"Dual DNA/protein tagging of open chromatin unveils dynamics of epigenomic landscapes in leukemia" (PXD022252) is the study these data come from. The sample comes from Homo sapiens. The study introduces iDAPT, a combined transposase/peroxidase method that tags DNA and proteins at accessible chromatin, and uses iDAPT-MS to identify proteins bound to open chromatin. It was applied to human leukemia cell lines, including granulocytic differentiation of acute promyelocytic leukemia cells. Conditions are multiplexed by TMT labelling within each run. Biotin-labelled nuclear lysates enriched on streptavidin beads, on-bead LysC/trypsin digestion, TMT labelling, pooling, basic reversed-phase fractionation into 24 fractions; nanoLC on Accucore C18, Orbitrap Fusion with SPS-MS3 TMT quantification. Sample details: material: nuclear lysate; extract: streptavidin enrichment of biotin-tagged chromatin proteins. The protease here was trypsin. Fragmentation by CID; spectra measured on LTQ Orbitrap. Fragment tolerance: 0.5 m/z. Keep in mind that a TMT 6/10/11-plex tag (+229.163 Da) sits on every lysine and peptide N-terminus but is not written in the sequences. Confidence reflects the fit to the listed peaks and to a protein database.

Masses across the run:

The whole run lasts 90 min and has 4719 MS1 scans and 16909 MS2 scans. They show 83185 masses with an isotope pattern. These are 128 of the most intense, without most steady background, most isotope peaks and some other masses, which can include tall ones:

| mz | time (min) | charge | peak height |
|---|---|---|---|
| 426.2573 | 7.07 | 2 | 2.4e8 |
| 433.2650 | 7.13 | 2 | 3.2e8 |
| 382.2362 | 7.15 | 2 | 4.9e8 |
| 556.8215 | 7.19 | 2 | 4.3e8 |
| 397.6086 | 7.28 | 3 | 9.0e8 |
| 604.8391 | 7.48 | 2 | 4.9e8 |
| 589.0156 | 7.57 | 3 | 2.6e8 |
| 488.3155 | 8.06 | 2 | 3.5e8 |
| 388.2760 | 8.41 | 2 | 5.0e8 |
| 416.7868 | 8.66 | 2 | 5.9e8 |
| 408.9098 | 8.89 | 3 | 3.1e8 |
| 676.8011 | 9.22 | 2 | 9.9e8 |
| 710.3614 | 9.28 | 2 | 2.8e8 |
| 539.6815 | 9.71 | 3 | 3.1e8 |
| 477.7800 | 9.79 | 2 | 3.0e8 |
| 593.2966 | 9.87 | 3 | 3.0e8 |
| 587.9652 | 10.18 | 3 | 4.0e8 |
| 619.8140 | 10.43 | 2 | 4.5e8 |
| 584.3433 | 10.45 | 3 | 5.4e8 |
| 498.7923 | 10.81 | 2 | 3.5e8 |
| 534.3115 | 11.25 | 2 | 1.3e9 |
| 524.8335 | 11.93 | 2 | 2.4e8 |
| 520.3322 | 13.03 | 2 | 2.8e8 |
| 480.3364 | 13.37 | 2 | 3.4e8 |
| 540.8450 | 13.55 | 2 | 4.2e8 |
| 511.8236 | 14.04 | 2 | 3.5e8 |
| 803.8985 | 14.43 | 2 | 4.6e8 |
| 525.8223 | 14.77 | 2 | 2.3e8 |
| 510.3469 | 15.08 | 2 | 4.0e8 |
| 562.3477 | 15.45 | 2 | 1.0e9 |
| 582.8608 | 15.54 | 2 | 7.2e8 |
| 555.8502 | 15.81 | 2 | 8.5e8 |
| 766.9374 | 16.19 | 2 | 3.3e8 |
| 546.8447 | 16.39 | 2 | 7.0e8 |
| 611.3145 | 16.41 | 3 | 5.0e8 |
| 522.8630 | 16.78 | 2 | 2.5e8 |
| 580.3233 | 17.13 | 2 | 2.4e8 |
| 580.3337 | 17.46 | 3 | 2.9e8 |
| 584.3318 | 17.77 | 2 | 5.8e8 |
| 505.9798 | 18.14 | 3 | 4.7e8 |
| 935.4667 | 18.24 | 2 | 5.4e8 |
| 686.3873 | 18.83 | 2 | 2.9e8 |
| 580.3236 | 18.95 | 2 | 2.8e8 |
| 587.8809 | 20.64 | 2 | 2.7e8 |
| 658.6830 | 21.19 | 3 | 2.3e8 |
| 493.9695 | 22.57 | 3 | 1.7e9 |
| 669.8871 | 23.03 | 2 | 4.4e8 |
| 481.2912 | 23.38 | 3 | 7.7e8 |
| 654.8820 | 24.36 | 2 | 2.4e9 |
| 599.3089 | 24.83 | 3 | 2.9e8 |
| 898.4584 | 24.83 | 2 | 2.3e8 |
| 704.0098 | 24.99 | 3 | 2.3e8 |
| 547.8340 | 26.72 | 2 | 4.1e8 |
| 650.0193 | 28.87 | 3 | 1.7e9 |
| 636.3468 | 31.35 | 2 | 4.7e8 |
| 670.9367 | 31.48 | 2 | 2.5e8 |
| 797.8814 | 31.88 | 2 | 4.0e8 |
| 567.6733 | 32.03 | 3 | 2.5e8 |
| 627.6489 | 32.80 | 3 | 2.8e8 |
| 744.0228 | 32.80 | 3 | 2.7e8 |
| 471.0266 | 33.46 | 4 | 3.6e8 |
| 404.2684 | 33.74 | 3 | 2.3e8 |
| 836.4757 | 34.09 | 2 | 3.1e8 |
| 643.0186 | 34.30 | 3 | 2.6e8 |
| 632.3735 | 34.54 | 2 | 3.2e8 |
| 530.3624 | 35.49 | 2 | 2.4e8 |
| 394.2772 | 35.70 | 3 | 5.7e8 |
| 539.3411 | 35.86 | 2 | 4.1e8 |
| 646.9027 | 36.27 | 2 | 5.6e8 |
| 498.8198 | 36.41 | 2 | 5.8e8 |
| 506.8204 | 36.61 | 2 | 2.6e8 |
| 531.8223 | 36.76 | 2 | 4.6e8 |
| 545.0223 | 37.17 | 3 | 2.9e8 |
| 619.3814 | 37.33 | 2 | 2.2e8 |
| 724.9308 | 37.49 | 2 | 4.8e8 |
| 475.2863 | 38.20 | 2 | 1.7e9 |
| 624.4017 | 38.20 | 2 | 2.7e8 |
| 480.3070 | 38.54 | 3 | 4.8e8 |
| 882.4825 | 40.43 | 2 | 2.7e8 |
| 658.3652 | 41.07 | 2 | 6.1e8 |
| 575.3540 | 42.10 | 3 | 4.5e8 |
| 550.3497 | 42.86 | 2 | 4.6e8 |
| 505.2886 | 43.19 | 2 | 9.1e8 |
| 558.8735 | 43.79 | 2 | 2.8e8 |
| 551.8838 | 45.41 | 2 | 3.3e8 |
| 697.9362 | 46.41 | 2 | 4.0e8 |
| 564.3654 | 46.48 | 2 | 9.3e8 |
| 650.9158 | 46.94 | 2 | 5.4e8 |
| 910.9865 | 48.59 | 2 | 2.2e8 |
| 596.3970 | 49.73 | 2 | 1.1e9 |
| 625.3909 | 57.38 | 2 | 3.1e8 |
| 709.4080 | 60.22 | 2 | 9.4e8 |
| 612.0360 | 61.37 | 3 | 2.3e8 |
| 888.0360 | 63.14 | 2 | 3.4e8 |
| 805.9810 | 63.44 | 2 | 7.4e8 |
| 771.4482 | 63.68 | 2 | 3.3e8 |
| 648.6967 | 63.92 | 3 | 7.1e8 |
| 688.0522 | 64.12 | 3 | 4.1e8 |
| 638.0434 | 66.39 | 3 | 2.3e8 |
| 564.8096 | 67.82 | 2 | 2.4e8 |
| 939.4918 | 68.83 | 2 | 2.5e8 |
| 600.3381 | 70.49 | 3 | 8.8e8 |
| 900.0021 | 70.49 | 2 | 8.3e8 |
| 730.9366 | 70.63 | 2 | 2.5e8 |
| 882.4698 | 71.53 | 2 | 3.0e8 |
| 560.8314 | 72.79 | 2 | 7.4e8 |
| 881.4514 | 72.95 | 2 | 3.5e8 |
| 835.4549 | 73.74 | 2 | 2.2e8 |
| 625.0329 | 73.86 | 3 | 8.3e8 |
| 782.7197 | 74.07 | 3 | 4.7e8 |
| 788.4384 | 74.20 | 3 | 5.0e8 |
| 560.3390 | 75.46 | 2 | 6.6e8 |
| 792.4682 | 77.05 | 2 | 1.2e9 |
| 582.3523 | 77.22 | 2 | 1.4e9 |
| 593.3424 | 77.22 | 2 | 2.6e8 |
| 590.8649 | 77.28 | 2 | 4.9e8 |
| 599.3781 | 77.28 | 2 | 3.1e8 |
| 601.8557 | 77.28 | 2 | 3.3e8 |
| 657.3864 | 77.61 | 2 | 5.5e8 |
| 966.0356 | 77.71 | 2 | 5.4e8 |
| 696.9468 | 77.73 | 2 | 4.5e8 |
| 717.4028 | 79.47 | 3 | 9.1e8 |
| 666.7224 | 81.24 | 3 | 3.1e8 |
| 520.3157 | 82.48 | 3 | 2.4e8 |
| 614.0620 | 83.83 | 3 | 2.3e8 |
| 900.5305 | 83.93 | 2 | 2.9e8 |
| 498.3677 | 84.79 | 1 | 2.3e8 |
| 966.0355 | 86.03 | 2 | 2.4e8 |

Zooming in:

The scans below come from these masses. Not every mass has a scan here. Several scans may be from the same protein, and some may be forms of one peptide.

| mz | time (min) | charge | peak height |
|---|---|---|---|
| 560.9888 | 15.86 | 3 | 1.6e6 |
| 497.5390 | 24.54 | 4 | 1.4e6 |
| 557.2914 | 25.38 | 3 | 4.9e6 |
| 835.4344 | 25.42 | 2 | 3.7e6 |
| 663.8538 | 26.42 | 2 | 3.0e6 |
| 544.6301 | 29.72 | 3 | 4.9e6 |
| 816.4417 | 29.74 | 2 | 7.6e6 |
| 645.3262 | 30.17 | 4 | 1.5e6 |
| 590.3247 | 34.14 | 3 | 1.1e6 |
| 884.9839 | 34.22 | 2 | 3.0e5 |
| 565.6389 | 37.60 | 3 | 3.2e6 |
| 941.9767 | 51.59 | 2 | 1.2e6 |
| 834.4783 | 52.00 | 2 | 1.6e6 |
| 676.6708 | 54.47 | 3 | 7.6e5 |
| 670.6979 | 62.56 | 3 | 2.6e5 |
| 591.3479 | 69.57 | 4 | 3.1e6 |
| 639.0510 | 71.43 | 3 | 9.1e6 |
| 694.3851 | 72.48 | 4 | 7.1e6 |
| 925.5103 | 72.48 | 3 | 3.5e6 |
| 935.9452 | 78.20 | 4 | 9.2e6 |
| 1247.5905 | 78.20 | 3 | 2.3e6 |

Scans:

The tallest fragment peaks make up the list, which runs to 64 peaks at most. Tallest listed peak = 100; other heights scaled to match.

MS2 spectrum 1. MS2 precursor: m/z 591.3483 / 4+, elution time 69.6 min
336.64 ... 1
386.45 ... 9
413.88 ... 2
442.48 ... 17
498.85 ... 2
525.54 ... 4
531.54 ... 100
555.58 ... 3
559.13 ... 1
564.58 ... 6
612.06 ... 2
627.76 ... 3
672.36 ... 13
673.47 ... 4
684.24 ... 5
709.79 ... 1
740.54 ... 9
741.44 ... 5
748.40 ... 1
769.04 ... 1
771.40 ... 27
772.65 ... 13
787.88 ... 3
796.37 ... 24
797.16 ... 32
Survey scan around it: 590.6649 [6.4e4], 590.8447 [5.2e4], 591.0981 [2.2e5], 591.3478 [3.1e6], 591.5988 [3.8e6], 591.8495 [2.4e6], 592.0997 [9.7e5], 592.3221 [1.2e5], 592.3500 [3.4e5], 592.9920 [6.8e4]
ID: SELLVPGSQLILGPHESK
Confidence: 0.99
Competing matches: nothing close
Protein: Ribonucleases P/MRP protein subunit POP1 (POP1, Q99575)
Annotated peaks: 531.54 y13+++, 771.40 b5, 796.37 y13++, 442.48 y6++, 672.36 b4, 740.54 b12++, 386.45 b5++, 564.58 y14+++, 673.47 b4 isotope, 555.58 y8++, 612.06 y9++

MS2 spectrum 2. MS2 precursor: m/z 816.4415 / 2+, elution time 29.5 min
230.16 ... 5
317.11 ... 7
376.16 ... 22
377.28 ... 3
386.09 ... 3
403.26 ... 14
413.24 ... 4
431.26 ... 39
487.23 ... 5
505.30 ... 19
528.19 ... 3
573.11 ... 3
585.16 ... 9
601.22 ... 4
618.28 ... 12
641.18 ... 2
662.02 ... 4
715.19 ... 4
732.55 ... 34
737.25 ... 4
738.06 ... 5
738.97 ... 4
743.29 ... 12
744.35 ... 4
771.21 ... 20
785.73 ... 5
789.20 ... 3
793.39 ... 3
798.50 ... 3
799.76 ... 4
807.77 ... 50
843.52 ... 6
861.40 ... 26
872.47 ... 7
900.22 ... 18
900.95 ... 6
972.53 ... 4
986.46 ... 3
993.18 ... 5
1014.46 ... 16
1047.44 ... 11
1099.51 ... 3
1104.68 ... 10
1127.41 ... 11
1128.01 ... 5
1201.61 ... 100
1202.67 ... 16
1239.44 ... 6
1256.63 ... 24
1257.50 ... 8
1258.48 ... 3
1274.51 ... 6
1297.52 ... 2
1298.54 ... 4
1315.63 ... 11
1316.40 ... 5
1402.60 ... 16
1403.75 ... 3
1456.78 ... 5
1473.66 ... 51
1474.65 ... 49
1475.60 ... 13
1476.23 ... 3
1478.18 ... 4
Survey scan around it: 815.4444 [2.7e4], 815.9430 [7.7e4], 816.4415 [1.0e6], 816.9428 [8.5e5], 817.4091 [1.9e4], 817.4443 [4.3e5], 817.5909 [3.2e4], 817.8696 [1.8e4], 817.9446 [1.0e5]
ID: SNPGWENLEK
Confidence: 0.99
Competing matches: nothing close
Protein: Bifunctional polynucleotide phosphatase/kinase (PNKP, Q96T60)
Annotated peaks: 1201.61 y8, 807.77 precursor-H2O++, 431.26 b2, 732.55 y4, 861.40 y5, 1256.63 b9, 376.16 y1, 771.21 b5, 505.30 y2, 900.22 b6, 1014.46 b7, 1202.67 y8 isotope, 403.26 a2, 743.29 a5, 618.28 y3, 1047.44 y6, 1127.41 b8, 1315.63 y9, 1104.68 y7, 585.16 b4, 1257.50 b9 isotope, 317.11 b1, 872.47 a6, 843.52 y5-H2O, 1239.44 b9-NH3, 487.23 y2-H2O, 1298.54 y9-NH3, 413.24 b2-H2O, 377.28 y1 isotope, 986.46 a7, 528.19 b3, 1099.51 a8, 1297.52 y9-H2O

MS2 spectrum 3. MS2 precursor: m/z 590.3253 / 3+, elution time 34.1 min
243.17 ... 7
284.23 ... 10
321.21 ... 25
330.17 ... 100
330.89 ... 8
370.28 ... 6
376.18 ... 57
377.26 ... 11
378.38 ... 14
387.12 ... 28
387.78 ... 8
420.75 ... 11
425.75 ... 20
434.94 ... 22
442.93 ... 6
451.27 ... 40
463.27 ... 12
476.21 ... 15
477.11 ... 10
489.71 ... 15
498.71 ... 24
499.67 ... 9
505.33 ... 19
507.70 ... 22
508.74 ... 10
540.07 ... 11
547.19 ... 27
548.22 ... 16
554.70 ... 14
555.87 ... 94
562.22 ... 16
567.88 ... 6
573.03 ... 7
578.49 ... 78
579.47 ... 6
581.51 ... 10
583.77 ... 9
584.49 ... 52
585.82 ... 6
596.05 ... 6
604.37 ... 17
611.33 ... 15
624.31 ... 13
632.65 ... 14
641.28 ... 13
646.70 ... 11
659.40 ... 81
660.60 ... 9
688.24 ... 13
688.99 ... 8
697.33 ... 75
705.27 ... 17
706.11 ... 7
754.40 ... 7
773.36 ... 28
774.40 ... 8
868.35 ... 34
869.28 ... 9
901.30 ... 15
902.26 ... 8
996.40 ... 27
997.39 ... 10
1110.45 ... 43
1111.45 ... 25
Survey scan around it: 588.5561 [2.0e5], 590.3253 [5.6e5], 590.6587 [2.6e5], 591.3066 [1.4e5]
ID: FLNTYQNPGEK
Confidence: 0.99
Competing matches: nothing close
Protein: Paraneoplastic antigen Ma1 (PNMA1, Q8ND90)
Annotated peaks: 330.17 y4++, 555.87 b7++, 659.40 y4, 697.33 b10++ or y10++, 376.18 y1, 584.49 precursor-H2O+++, 1110.45 b7, 451.27 y6++, 868.35 b5, 773.36 y5, 387.12 y5++, 996.40 b6, 1111.45 b7 isotope, 498.71 b6++, 434.94 b5++, 425.75 b5-H2O++, 505.33 y2, 604.37 b8++ or b3, 705.27 b4, 562.22 y3, 489.71 b6-H2O++, 901.30 y6, 632.65 b9++, 641.28 y4-H2O, 377.26 y1 isotope, 997.39 b6 isotope, 869.28 b5 isotope, 774.40 y5 isotope, 902.26 y6 isotope, 706.11 b4 isotope

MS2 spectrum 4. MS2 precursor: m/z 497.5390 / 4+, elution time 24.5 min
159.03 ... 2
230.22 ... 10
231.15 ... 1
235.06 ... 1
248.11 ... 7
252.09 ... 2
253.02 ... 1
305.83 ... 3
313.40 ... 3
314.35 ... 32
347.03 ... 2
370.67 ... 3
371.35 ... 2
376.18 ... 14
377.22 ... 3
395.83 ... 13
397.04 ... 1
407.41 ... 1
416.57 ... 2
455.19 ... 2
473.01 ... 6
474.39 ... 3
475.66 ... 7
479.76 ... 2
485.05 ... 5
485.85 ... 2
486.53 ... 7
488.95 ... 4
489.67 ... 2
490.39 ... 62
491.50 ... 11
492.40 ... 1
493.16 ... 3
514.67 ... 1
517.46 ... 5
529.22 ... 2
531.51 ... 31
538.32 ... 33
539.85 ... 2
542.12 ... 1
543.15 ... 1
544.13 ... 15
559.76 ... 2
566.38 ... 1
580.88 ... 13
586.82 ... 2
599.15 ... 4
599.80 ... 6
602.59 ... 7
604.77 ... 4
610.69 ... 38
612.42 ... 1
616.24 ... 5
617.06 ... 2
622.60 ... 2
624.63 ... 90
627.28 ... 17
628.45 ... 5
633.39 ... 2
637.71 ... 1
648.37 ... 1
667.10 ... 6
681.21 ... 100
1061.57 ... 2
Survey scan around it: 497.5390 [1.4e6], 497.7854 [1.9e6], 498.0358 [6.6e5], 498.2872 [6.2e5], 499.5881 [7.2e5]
ID: unassigned

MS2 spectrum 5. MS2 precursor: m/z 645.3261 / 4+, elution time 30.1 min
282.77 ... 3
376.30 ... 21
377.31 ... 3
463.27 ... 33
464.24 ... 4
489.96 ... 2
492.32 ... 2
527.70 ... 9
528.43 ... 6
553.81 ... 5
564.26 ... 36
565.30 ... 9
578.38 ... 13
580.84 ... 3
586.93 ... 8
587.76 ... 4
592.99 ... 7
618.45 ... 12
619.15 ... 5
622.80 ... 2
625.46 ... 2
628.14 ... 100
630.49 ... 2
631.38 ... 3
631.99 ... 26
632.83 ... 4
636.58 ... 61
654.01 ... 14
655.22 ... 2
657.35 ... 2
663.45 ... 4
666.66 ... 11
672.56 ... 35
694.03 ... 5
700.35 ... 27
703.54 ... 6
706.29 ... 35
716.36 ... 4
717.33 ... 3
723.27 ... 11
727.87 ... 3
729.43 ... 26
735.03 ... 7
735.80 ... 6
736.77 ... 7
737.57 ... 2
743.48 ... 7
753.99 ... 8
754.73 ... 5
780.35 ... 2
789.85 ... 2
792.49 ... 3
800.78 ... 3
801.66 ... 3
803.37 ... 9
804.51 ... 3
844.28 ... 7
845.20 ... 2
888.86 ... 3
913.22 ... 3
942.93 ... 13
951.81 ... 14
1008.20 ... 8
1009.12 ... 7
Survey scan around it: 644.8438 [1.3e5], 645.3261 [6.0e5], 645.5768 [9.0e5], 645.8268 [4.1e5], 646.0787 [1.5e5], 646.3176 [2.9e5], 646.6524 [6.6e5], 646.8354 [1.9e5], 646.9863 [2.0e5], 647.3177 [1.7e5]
ID: NNEESPTATVAEQGEDITSK
Confidence: 0.99
Competing matches: nothing close
Protein: Peptidyl-prolyl cis-trans isomerase FKBP5 (FKBP5, Q13451)
Annotated peaks: 628.14 b10-H2O++, 636.58 b10++, 564.26 y3, 672.56 b11++, 463.27 y2, 376.30 y1, 951.81 b16++, 654.01 y10++, 942.93 b16-H2O++ or b16-NH3++, 618.45 y9++, 565.30 y3 isotope, 803.37 b5, 1008.20 b17++, 753.99 y12++, 703.54 y11++, 464.24 y2 isotope, 716.36 b4, 792.49 y5, 804.51 b5 isotope, 377.31 y1 isotope

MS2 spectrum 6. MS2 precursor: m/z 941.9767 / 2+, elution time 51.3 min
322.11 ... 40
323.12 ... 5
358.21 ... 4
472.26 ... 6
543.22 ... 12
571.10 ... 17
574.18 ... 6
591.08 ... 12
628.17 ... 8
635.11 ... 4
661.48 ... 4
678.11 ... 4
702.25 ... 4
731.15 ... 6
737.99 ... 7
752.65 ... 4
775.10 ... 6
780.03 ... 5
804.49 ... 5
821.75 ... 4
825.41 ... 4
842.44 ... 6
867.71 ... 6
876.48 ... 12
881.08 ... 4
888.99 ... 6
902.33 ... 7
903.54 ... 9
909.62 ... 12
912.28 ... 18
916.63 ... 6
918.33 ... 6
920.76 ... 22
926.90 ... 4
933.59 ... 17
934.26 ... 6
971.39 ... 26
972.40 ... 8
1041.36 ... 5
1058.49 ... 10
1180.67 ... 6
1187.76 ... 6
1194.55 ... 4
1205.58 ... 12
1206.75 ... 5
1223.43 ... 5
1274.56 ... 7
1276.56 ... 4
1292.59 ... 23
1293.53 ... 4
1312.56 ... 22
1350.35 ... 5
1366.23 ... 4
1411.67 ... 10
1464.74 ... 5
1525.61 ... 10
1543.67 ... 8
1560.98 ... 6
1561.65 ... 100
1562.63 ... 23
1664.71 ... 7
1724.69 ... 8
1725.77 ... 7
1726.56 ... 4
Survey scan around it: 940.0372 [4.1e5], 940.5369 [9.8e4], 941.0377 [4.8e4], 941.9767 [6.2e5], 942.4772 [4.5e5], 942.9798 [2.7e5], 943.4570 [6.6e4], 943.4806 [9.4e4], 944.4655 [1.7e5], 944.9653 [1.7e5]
ID: QNVGTLESFSPGDFR
Confidence: 0.99
Competing matches: nothing close
Protein: Aftiphilin (AFTPH, Q6ULP2)
Annotated peaks: 1561.65 b13, 322.11 y2, 971.39 b7, 1292.59 b10, 1562.63 b13 isotope, 1312.56 y12, 912.28 y8, 571.10 b3, 591.08 y5, 543.22 a3, 1205.58 b9, 1525.61 y14, 1411.67 y13, 1058.49 b8, 1543.67 b13-H2O, 972.40 b7 isotope, 1274.56 b10-H2O, 574.18 y5-NH3, 842.44 b6, 472.26 b2, 1206.75 b9 isotope, 1293.53 b10 isotope, 358.21 b1, 678.11 y6

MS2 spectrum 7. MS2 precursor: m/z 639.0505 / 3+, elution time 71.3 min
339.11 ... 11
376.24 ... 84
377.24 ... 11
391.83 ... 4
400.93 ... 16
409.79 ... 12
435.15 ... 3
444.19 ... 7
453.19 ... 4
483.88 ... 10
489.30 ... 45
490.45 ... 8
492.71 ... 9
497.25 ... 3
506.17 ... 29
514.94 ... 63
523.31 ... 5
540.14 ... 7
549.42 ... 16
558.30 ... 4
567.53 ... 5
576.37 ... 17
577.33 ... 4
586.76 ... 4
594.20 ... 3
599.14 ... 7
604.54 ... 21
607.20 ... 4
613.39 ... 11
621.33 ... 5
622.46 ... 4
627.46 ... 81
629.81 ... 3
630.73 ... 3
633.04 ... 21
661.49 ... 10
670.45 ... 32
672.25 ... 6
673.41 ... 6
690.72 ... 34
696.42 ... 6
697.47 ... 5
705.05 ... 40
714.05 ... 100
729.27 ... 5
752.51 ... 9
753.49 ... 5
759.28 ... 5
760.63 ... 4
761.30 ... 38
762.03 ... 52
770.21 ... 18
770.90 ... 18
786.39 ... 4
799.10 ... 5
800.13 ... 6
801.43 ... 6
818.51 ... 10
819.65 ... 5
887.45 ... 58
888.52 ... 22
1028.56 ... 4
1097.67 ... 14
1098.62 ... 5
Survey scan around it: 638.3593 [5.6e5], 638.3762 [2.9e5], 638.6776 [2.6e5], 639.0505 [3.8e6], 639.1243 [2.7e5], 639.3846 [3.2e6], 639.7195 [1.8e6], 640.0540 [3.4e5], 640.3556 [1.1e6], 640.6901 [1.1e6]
ID: WVLTGTPIQNSLK
Confidence: 0.99
Competing matches: nothing close
Protein: Helicase-like transcription factor (HLTF, Q14527)
Annotated peaks: 714.05 b11++, 376.24 y1, 514.94 y7++, 887.45 b6, 489.30 y2, 705.05 b11-H2O++, 670.45 b10++, 888.52 b6 isotope, 633.04 precursor-H2O+++, 604.54 b9-H2O++, 770.21 b12++, 576.37 y3, 549.42 b8++, 1097.67 b8, 409.79 y5++, 377.24 y1 isotope, 613.39 b9++, 661.49 b10-H2O++, 818.51 y5, 483.88 b7-H2O++, 492.71 b7++, 490.45 y2 isotope, 444.19 b6++, 801.43 y5-NH3, 1098.62 b8 isotope, 819.65 y5 isotope, 1028.56 y7, 786.39 b5, 577.33 y3 isotope, 497.25 b2-H2O

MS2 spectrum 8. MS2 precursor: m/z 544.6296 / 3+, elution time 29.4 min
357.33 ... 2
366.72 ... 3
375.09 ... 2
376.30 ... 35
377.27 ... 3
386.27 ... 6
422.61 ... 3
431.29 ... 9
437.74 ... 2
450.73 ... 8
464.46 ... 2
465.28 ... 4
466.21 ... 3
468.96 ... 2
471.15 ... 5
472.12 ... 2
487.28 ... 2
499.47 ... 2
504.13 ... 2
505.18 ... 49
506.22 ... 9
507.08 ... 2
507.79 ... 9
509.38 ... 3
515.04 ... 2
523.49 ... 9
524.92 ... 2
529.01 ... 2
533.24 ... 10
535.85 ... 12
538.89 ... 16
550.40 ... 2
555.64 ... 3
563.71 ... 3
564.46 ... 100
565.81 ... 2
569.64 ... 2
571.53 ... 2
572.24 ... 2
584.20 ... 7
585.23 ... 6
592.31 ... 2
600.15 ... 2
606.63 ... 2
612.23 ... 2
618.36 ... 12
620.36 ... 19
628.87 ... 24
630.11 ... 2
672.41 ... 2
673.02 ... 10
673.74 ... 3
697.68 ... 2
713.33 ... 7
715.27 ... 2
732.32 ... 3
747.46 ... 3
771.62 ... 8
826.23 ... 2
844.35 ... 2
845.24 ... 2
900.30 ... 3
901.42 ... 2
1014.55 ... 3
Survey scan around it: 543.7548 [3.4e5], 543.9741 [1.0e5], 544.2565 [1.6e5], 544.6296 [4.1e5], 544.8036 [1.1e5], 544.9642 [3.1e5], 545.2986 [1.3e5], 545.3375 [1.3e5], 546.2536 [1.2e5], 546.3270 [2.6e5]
Same neutral mass as scan 2, in a different charge state and at about the same time. Recurring here: that scan's b6, b7, y1, y2, y3 and y4.
ID: SNPGWENLEK
Confidence: 0.99
Competing matches: nothing close
Protein: Bifunctional polynucleotide phosphatase/kinase (PNKP, Q96T60)
Annotated peaks: 564.46 b8++, 505.18 y2, 376.30 y1, 628.87 b9++, 538.89 precursor-H2O+++, 618.36 y3, 507.79 b7++, 431.29 b2 or y5++, 506.22 y2 isotope, 450.73 b6++, 386.27 b5++, 900.30 b6, 1014.55 b7, 732.32 y4, 487.28 y2-H2O, 901.42 b6 isotope

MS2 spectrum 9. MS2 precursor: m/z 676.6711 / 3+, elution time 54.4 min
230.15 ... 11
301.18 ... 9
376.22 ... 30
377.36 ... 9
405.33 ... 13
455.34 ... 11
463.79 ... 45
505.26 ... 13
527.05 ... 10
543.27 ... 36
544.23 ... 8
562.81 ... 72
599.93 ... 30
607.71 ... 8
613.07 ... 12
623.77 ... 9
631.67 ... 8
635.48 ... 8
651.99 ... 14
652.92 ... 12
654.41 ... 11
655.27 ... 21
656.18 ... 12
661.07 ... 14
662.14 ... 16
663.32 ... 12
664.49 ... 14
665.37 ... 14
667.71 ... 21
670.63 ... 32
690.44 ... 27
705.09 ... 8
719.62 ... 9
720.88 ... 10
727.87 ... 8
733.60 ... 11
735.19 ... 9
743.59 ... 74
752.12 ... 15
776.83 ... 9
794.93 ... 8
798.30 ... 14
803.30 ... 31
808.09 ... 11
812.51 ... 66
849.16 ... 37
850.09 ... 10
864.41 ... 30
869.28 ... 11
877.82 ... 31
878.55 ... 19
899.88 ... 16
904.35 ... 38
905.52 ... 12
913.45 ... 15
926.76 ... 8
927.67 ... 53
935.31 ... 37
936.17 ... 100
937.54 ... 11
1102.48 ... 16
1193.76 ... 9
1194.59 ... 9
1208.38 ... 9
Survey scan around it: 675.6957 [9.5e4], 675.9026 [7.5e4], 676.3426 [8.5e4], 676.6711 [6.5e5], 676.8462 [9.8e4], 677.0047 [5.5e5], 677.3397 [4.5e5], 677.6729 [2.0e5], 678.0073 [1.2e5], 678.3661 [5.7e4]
ID: ALEFIPSDQQNEMVR and a sodium ion in place of a proton (+21.982 Da), position not fixed by the fragments
Confidence: 0.90
Competing matches: nothing close
Protein: Pumilio homolog 1 (PUM1, Q14671)
Annotated peaks: 743.59 y12++, 812.51 b12++, 927.67 b14++, 463.79 y7++, 543.27 b3, 670.63 precursor-H2O+++, 803.30 b5 or b12-H2O++, 877.82 b13++, 864.41 y14++, 690.44 b4, 1102.48 b8, 798.30 y6, 405.33 y3, 613.07 y10++, 808.09 y13++, 301.18 b1, 544.23 b3 isotope, 727.87 b11-H2O++, 607.71 b9-NH3++

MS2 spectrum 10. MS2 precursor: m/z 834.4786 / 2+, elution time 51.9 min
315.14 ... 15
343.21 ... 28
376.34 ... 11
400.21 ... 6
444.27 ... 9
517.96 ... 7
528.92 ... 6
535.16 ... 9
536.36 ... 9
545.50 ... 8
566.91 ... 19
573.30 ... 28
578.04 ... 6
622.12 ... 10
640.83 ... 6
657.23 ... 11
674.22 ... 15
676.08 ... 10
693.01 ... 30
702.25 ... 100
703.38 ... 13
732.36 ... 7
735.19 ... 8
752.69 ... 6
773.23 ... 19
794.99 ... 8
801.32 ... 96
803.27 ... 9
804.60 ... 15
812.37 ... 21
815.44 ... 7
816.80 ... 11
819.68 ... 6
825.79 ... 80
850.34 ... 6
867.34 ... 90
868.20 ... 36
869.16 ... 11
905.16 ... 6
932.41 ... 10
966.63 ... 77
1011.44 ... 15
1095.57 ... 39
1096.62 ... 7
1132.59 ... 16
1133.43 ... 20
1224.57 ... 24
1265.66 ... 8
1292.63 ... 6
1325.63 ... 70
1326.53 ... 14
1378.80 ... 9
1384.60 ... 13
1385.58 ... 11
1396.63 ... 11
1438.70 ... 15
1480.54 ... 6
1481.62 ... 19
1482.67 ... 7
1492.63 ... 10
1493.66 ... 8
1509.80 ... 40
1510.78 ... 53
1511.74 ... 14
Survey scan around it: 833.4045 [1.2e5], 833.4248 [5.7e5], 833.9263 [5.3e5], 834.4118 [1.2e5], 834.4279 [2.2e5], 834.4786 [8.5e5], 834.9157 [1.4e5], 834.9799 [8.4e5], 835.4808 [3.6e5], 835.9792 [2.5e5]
ID: LTEEVPLGQSIPR
Confidence: 0.99
Competing matches: nothing close
Protein: E3 ubiquitin-protein ligase RNF31 (RNF31, Q96EP0)
Annotated peaks: 702.25 b4, 801.32 b5, 867.34 y8, 825.79 precursor-H2O++, 966.63 y9, 1325.63 y12, 1095.57 y10, 868.20 y8 isotope, 573.30 b3, 343.21 b1, 1224.57 y11, 315.14 a1, 1011.44 b7, 1326.53 y12 isotope, 703.38 b4 isotope, 657.23 y6, 1396.63 b11, 1378.80 b11-H2O, 444.27 b2, 1265.66 b10-H2O, 1096.62 y10 isotope, 850.34 y8-NH3

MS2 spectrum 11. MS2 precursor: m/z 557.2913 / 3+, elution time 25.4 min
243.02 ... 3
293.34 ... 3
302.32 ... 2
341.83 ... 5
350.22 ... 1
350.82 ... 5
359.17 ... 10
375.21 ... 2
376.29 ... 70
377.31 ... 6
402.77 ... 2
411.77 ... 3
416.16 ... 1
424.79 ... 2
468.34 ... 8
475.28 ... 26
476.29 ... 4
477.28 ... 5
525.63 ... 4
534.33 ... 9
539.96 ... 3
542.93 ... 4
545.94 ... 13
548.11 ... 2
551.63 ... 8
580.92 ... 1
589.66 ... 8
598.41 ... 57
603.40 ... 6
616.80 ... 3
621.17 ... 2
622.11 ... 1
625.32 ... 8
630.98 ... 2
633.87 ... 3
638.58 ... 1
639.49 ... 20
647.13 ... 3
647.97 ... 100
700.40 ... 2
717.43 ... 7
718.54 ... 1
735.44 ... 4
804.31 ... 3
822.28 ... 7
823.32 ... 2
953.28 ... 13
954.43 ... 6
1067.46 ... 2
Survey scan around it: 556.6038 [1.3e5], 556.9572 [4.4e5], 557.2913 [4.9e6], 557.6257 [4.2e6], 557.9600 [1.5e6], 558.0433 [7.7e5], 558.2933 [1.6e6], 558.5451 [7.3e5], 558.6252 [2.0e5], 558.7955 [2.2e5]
ID: DFENSMNQVK
Confidence: 0.99
Competing matches: nothing close
Protein: Enoyl-CoA delta isomerase 2 (ECI2, O75521)
Annotated peaks: 647.97 b9++, 376.29 y1, 598.41 b8++, 475.28 y2, 953.28 b6, 359.17 y4++ or y1-NH3, 534.33 b7++, 589.66 y8++ or b8-H2O++, 468.34 y6++ or b6-H2O++, 717.43 y4, 822.28 b5, 377.31 y1 isotope, 603.40 y3, 954.43 b6 isotope, 477.28 b6++, 476.29 y2 isotope, 735.44 b4, 411.77 b5++, 804.31 b5-H2O, 700.40 y4-NH3, 1067.46 b7, 823.32 b5 isotope, 424.79 y5++, 402.77 b5-H2O++, 718.54 y4 isotope

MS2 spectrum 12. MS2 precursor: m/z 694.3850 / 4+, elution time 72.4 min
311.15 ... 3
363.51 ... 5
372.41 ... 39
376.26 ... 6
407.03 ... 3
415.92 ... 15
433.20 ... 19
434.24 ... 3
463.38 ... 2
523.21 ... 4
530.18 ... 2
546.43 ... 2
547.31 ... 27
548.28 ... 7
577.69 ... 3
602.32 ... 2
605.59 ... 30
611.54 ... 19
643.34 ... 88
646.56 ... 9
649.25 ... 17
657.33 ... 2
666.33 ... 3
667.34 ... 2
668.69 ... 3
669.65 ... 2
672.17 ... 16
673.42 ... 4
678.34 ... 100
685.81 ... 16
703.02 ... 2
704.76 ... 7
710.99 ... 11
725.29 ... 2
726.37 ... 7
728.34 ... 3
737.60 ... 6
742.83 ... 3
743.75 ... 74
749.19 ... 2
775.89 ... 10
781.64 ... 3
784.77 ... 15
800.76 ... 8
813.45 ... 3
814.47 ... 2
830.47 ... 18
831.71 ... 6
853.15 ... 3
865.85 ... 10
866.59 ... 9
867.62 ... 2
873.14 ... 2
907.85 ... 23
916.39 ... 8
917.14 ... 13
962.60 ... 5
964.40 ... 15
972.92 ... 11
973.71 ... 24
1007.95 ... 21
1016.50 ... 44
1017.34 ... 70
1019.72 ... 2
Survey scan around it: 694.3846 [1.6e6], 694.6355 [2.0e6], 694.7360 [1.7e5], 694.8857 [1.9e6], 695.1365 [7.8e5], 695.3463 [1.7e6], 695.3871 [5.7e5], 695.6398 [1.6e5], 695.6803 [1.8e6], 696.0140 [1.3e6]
ID: DKPTYDEIFYTLSPVNGK
Confidence: 0.99
Competing matches: nothing close
Protein: EH domain-containing protein 1 (EHD1, Q9H4M9)
Annotated peaks: 678.34 y10++, 1016.50 b13++, 372.41 y5++, 547.31 y3, 1007.95 b13-NH3++ or b13-H2O++, 433.20 y2, 830.47 y6, 784.77 b9++, 415.92 y6++, 972.92 b12++, 710.99 b8++, 865.85 b10++, 646.56 y4, 916.39 b11++, 548.28 y3 isotope, 376.26 y1, 434.24 y2 isotope, 813.45 y6-NH3, 814.47 y6-NH3 isotope

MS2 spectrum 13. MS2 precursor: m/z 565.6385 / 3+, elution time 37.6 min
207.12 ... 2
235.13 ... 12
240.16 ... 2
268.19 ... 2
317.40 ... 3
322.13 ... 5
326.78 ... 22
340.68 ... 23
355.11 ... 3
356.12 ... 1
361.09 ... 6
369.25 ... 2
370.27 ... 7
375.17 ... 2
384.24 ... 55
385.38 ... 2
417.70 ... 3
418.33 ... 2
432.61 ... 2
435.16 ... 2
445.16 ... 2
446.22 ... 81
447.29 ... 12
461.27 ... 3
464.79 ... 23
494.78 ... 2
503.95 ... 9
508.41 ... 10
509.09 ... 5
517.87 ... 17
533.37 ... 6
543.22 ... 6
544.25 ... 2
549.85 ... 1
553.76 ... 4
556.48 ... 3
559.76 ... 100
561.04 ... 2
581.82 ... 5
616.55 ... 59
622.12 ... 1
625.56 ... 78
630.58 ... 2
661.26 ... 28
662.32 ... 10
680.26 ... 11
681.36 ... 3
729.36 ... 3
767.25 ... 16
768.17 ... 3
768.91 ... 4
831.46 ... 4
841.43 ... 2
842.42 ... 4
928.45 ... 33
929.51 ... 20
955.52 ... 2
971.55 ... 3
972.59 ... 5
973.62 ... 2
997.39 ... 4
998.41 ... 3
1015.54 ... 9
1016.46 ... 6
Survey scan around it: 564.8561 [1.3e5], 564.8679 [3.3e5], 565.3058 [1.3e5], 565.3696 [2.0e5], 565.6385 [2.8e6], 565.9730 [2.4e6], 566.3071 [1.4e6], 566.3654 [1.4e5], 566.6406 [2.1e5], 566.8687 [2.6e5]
ID: SEPHSPGIPEIFR
Confidence: 0.99
Competing matches: nothing close
Protein: Zinc finger protein 280C (ZNF280C, Q8ND82)
Annotated peaks: 559.76 precursor-H2O+++, 446.22 b2, 625.56 y11++, 384.24 b5++, 928.45 y8, 661.26 y5, 340.68 b4++, 464.79 y8++, 929.51 y8 isotope, 517.87 b8++, 767.25 b5, 447.29 b2 isotope, 680.26 b4, 508.41 y9++, 1015.54 y9, 543.22 b3, 322.13 y2, 831.46 y7, 461.27 b7++, 768.17 b5 isotope, 681.36 b4 isotope, 435.16 y3, 544.25 b3 isotope

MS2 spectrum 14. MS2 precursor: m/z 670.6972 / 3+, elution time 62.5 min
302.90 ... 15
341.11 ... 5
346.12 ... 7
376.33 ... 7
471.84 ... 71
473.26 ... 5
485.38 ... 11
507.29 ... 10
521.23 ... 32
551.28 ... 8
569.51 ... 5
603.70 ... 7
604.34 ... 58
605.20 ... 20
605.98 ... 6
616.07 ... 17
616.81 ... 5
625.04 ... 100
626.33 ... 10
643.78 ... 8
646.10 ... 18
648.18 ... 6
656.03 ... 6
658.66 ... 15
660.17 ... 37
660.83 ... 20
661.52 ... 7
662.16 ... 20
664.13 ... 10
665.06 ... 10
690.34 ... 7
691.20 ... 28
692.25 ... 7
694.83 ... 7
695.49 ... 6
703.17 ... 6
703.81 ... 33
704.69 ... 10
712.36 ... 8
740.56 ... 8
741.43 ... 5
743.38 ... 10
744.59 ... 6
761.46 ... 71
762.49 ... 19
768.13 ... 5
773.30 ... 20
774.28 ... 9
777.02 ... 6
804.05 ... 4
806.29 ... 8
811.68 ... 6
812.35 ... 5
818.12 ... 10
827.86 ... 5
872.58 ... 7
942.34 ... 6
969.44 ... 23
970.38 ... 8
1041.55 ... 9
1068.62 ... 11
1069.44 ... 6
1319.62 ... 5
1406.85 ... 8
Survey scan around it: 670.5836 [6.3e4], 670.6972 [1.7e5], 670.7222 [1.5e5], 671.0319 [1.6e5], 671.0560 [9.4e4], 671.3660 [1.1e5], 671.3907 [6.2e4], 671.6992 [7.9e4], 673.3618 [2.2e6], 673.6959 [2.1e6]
ID: ISM[+15.9949]LAPDQFASPMK
Confidence: 0.99
Competing matches: nothing close
Protein: Sister chromatid cohesion protein PDS5 homolog A (PDS5A, Q29RF7)
Annotated peaks: 625.04 b9++, 761.46 b5, 604.34 y3, 660.17 b10++, 703.81 b11++, 605.20 y3 isotope, 302.90 y3++, 665.06 precursor-H2O+++, 743.38 b5-H2O or b12-H2O++, 507.29 y2, 818.12 b13++, 551.28 b8++, 690.34 b4, 376.33 y1, 694.83 b11-H2O++, 1319.62 b10

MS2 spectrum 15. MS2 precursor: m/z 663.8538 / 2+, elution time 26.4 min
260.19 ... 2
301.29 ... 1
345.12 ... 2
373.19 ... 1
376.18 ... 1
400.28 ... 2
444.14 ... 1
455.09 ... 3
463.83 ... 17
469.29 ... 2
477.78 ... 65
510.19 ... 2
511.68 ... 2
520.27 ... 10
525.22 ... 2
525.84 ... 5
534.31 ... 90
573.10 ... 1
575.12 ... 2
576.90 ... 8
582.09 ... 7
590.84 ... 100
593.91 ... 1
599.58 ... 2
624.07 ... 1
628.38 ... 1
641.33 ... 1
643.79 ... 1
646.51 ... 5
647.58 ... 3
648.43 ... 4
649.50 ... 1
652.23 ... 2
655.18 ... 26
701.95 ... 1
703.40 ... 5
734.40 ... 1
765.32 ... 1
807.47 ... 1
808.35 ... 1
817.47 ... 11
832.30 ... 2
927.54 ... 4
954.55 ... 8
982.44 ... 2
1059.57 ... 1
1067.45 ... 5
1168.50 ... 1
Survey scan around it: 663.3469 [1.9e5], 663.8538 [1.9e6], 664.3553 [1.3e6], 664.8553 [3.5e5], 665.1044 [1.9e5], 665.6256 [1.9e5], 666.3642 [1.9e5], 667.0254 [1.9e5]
ID: DVMQNHLLQ
Confidence: 0.99
Competing matches: nothing close
Protein: Glucose-6-phosphate 1-dehydrogenase (G6PD, P11413)
Annotated peaks: 590.84 b8++, 534.31 b7++, 477.78 b6++, 817.47 b5, 954.55 b6, 1067.45 b7, 703.40 b4, 510.19 y4

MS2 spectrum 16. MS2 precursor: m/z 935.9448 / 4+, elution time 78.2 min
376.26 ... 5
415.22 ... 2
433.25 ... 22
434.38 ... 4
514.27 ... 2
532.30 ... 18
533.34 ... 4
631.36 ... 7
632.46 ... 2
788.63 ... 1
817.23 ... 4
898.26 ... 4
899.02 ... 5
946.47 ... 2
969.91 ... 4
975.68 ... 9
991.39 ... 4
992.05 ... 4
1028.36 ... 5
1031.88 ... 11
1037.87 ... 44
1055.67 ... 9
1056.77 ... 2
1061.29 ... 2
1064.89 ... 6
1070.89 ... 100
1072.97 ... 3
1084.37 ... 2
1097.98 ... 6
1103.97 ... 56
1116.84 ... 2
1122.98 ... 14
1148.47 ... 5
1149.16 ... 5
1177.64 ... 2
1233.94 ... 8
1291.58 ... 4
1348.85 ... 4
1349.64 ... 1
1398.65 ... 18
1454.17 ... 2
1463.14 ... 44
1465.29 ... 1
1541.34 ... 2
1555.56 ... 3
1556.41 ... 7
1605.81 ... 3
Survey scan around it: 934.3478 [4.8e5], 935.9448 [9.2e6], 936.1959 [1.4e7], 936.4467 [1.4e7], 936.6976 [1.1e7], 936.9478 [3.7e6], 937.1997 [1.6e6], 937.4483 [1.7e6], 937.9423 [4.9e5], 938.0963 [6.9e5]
ID: GGAFDGTMNGPFGHGYGEGAGEGIDDVEWVVGK
Confidence: 0.99
Competing matches: nothing close
Protein: EH domain-containing protein 1 (EHD1, Q9H4M9)
Annotated peaks: 433.25 y2, 532.30 y3, 1055.67 b20++, 1233.94 b24++, 631.36 y4, 376.26 y1, 1148.47 b22++, 533.34 y3 isotope, 1348.85 b26++, 991.39 b18++, 434.38 y2 isotope, 898.26 b16++, 1555.56 b29++, 946.47 y6, 632.46 y4 isotope

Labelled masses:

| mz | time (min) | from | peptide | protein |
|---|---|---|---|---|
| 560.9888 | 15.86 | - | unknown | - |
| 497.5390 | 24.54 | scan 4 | unknown | - |
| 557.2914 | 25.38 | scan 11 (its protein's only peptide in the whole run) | DFENSMNQVK | ECI2 (rests on one peptide) |
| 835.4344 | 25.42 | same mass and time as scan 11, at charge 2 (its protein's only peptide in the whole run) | DFENSMNQVK | ECI2 (rests on one peptide) |
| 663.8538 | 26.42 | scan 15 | DVMQNHLLQ | G6PD |
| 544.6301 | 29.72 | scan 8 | SNPGWENLEK | PNKP |
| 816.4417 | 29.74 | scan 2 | SNPGWENLEK | PNKP |
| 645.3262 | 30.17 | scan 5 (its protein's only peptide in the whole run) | NNEESPTATVAEQGEDITSK | FKBP5 (rests on one peptide) |
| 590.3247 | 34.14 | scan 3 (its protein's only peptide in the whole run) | FLNTYQNPGEK | PNMA1 (rests on one peptide) |
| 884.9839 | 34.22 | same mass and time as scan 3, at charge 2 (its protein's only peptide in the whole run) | FLNTYQNPGEK | PNMA1 (rests on one peptide) |
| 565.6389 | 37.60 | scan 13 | SEPHSPGIPEIFR | ZNF280C |
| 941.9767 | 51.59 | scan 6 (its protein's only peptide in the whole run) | QNVGTLESFSPGDFR | AFTPH (rests on one peptide) |
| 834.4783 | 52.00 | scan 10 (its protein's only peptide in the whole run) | LTEEVPLGQSIPR | RNF31 (rests on one peptide) |
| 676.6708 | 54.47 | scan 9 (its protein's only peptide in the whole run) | ALEFIPSDQQNEMVR, carrying a sodium ion in place of a proton (+21.982 Da) at an undetermined site | PUM1 (rests on one peptide) |
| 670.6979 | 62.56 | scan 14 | ISM[+15.9949]LAPDQFASPMK | PDS5A |
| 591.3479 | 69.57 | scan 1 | SELLVPGSQLILGPHESK | POP1 |
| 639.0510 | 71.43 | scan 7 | WVLTGTPIQNSLK | HLTF |
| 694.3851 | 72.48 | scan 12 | DKPTYDEIFYTLSPVNGK | EHD1 |
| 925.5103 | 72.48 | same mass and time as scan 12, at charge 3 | DKPTYDEIFYTLSPVNGK | EHD1 |
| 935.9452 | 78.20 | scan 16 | GGAFDGTMNGPFGHGYGEGAGEGIDDVEWVVGK | EHD1 |
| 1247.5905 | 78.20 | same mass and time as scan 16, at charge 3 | GGAFDGTMNGPFGHGYGEGAGEGIDDVEWVVGK | EHD1 |

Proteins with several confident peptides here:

- Scans 12 and 16: 2 peptides of EH domain-containing protein 1 (EHD1, Q9H4M9). These scans cover residues 411-461 of its 534 residues.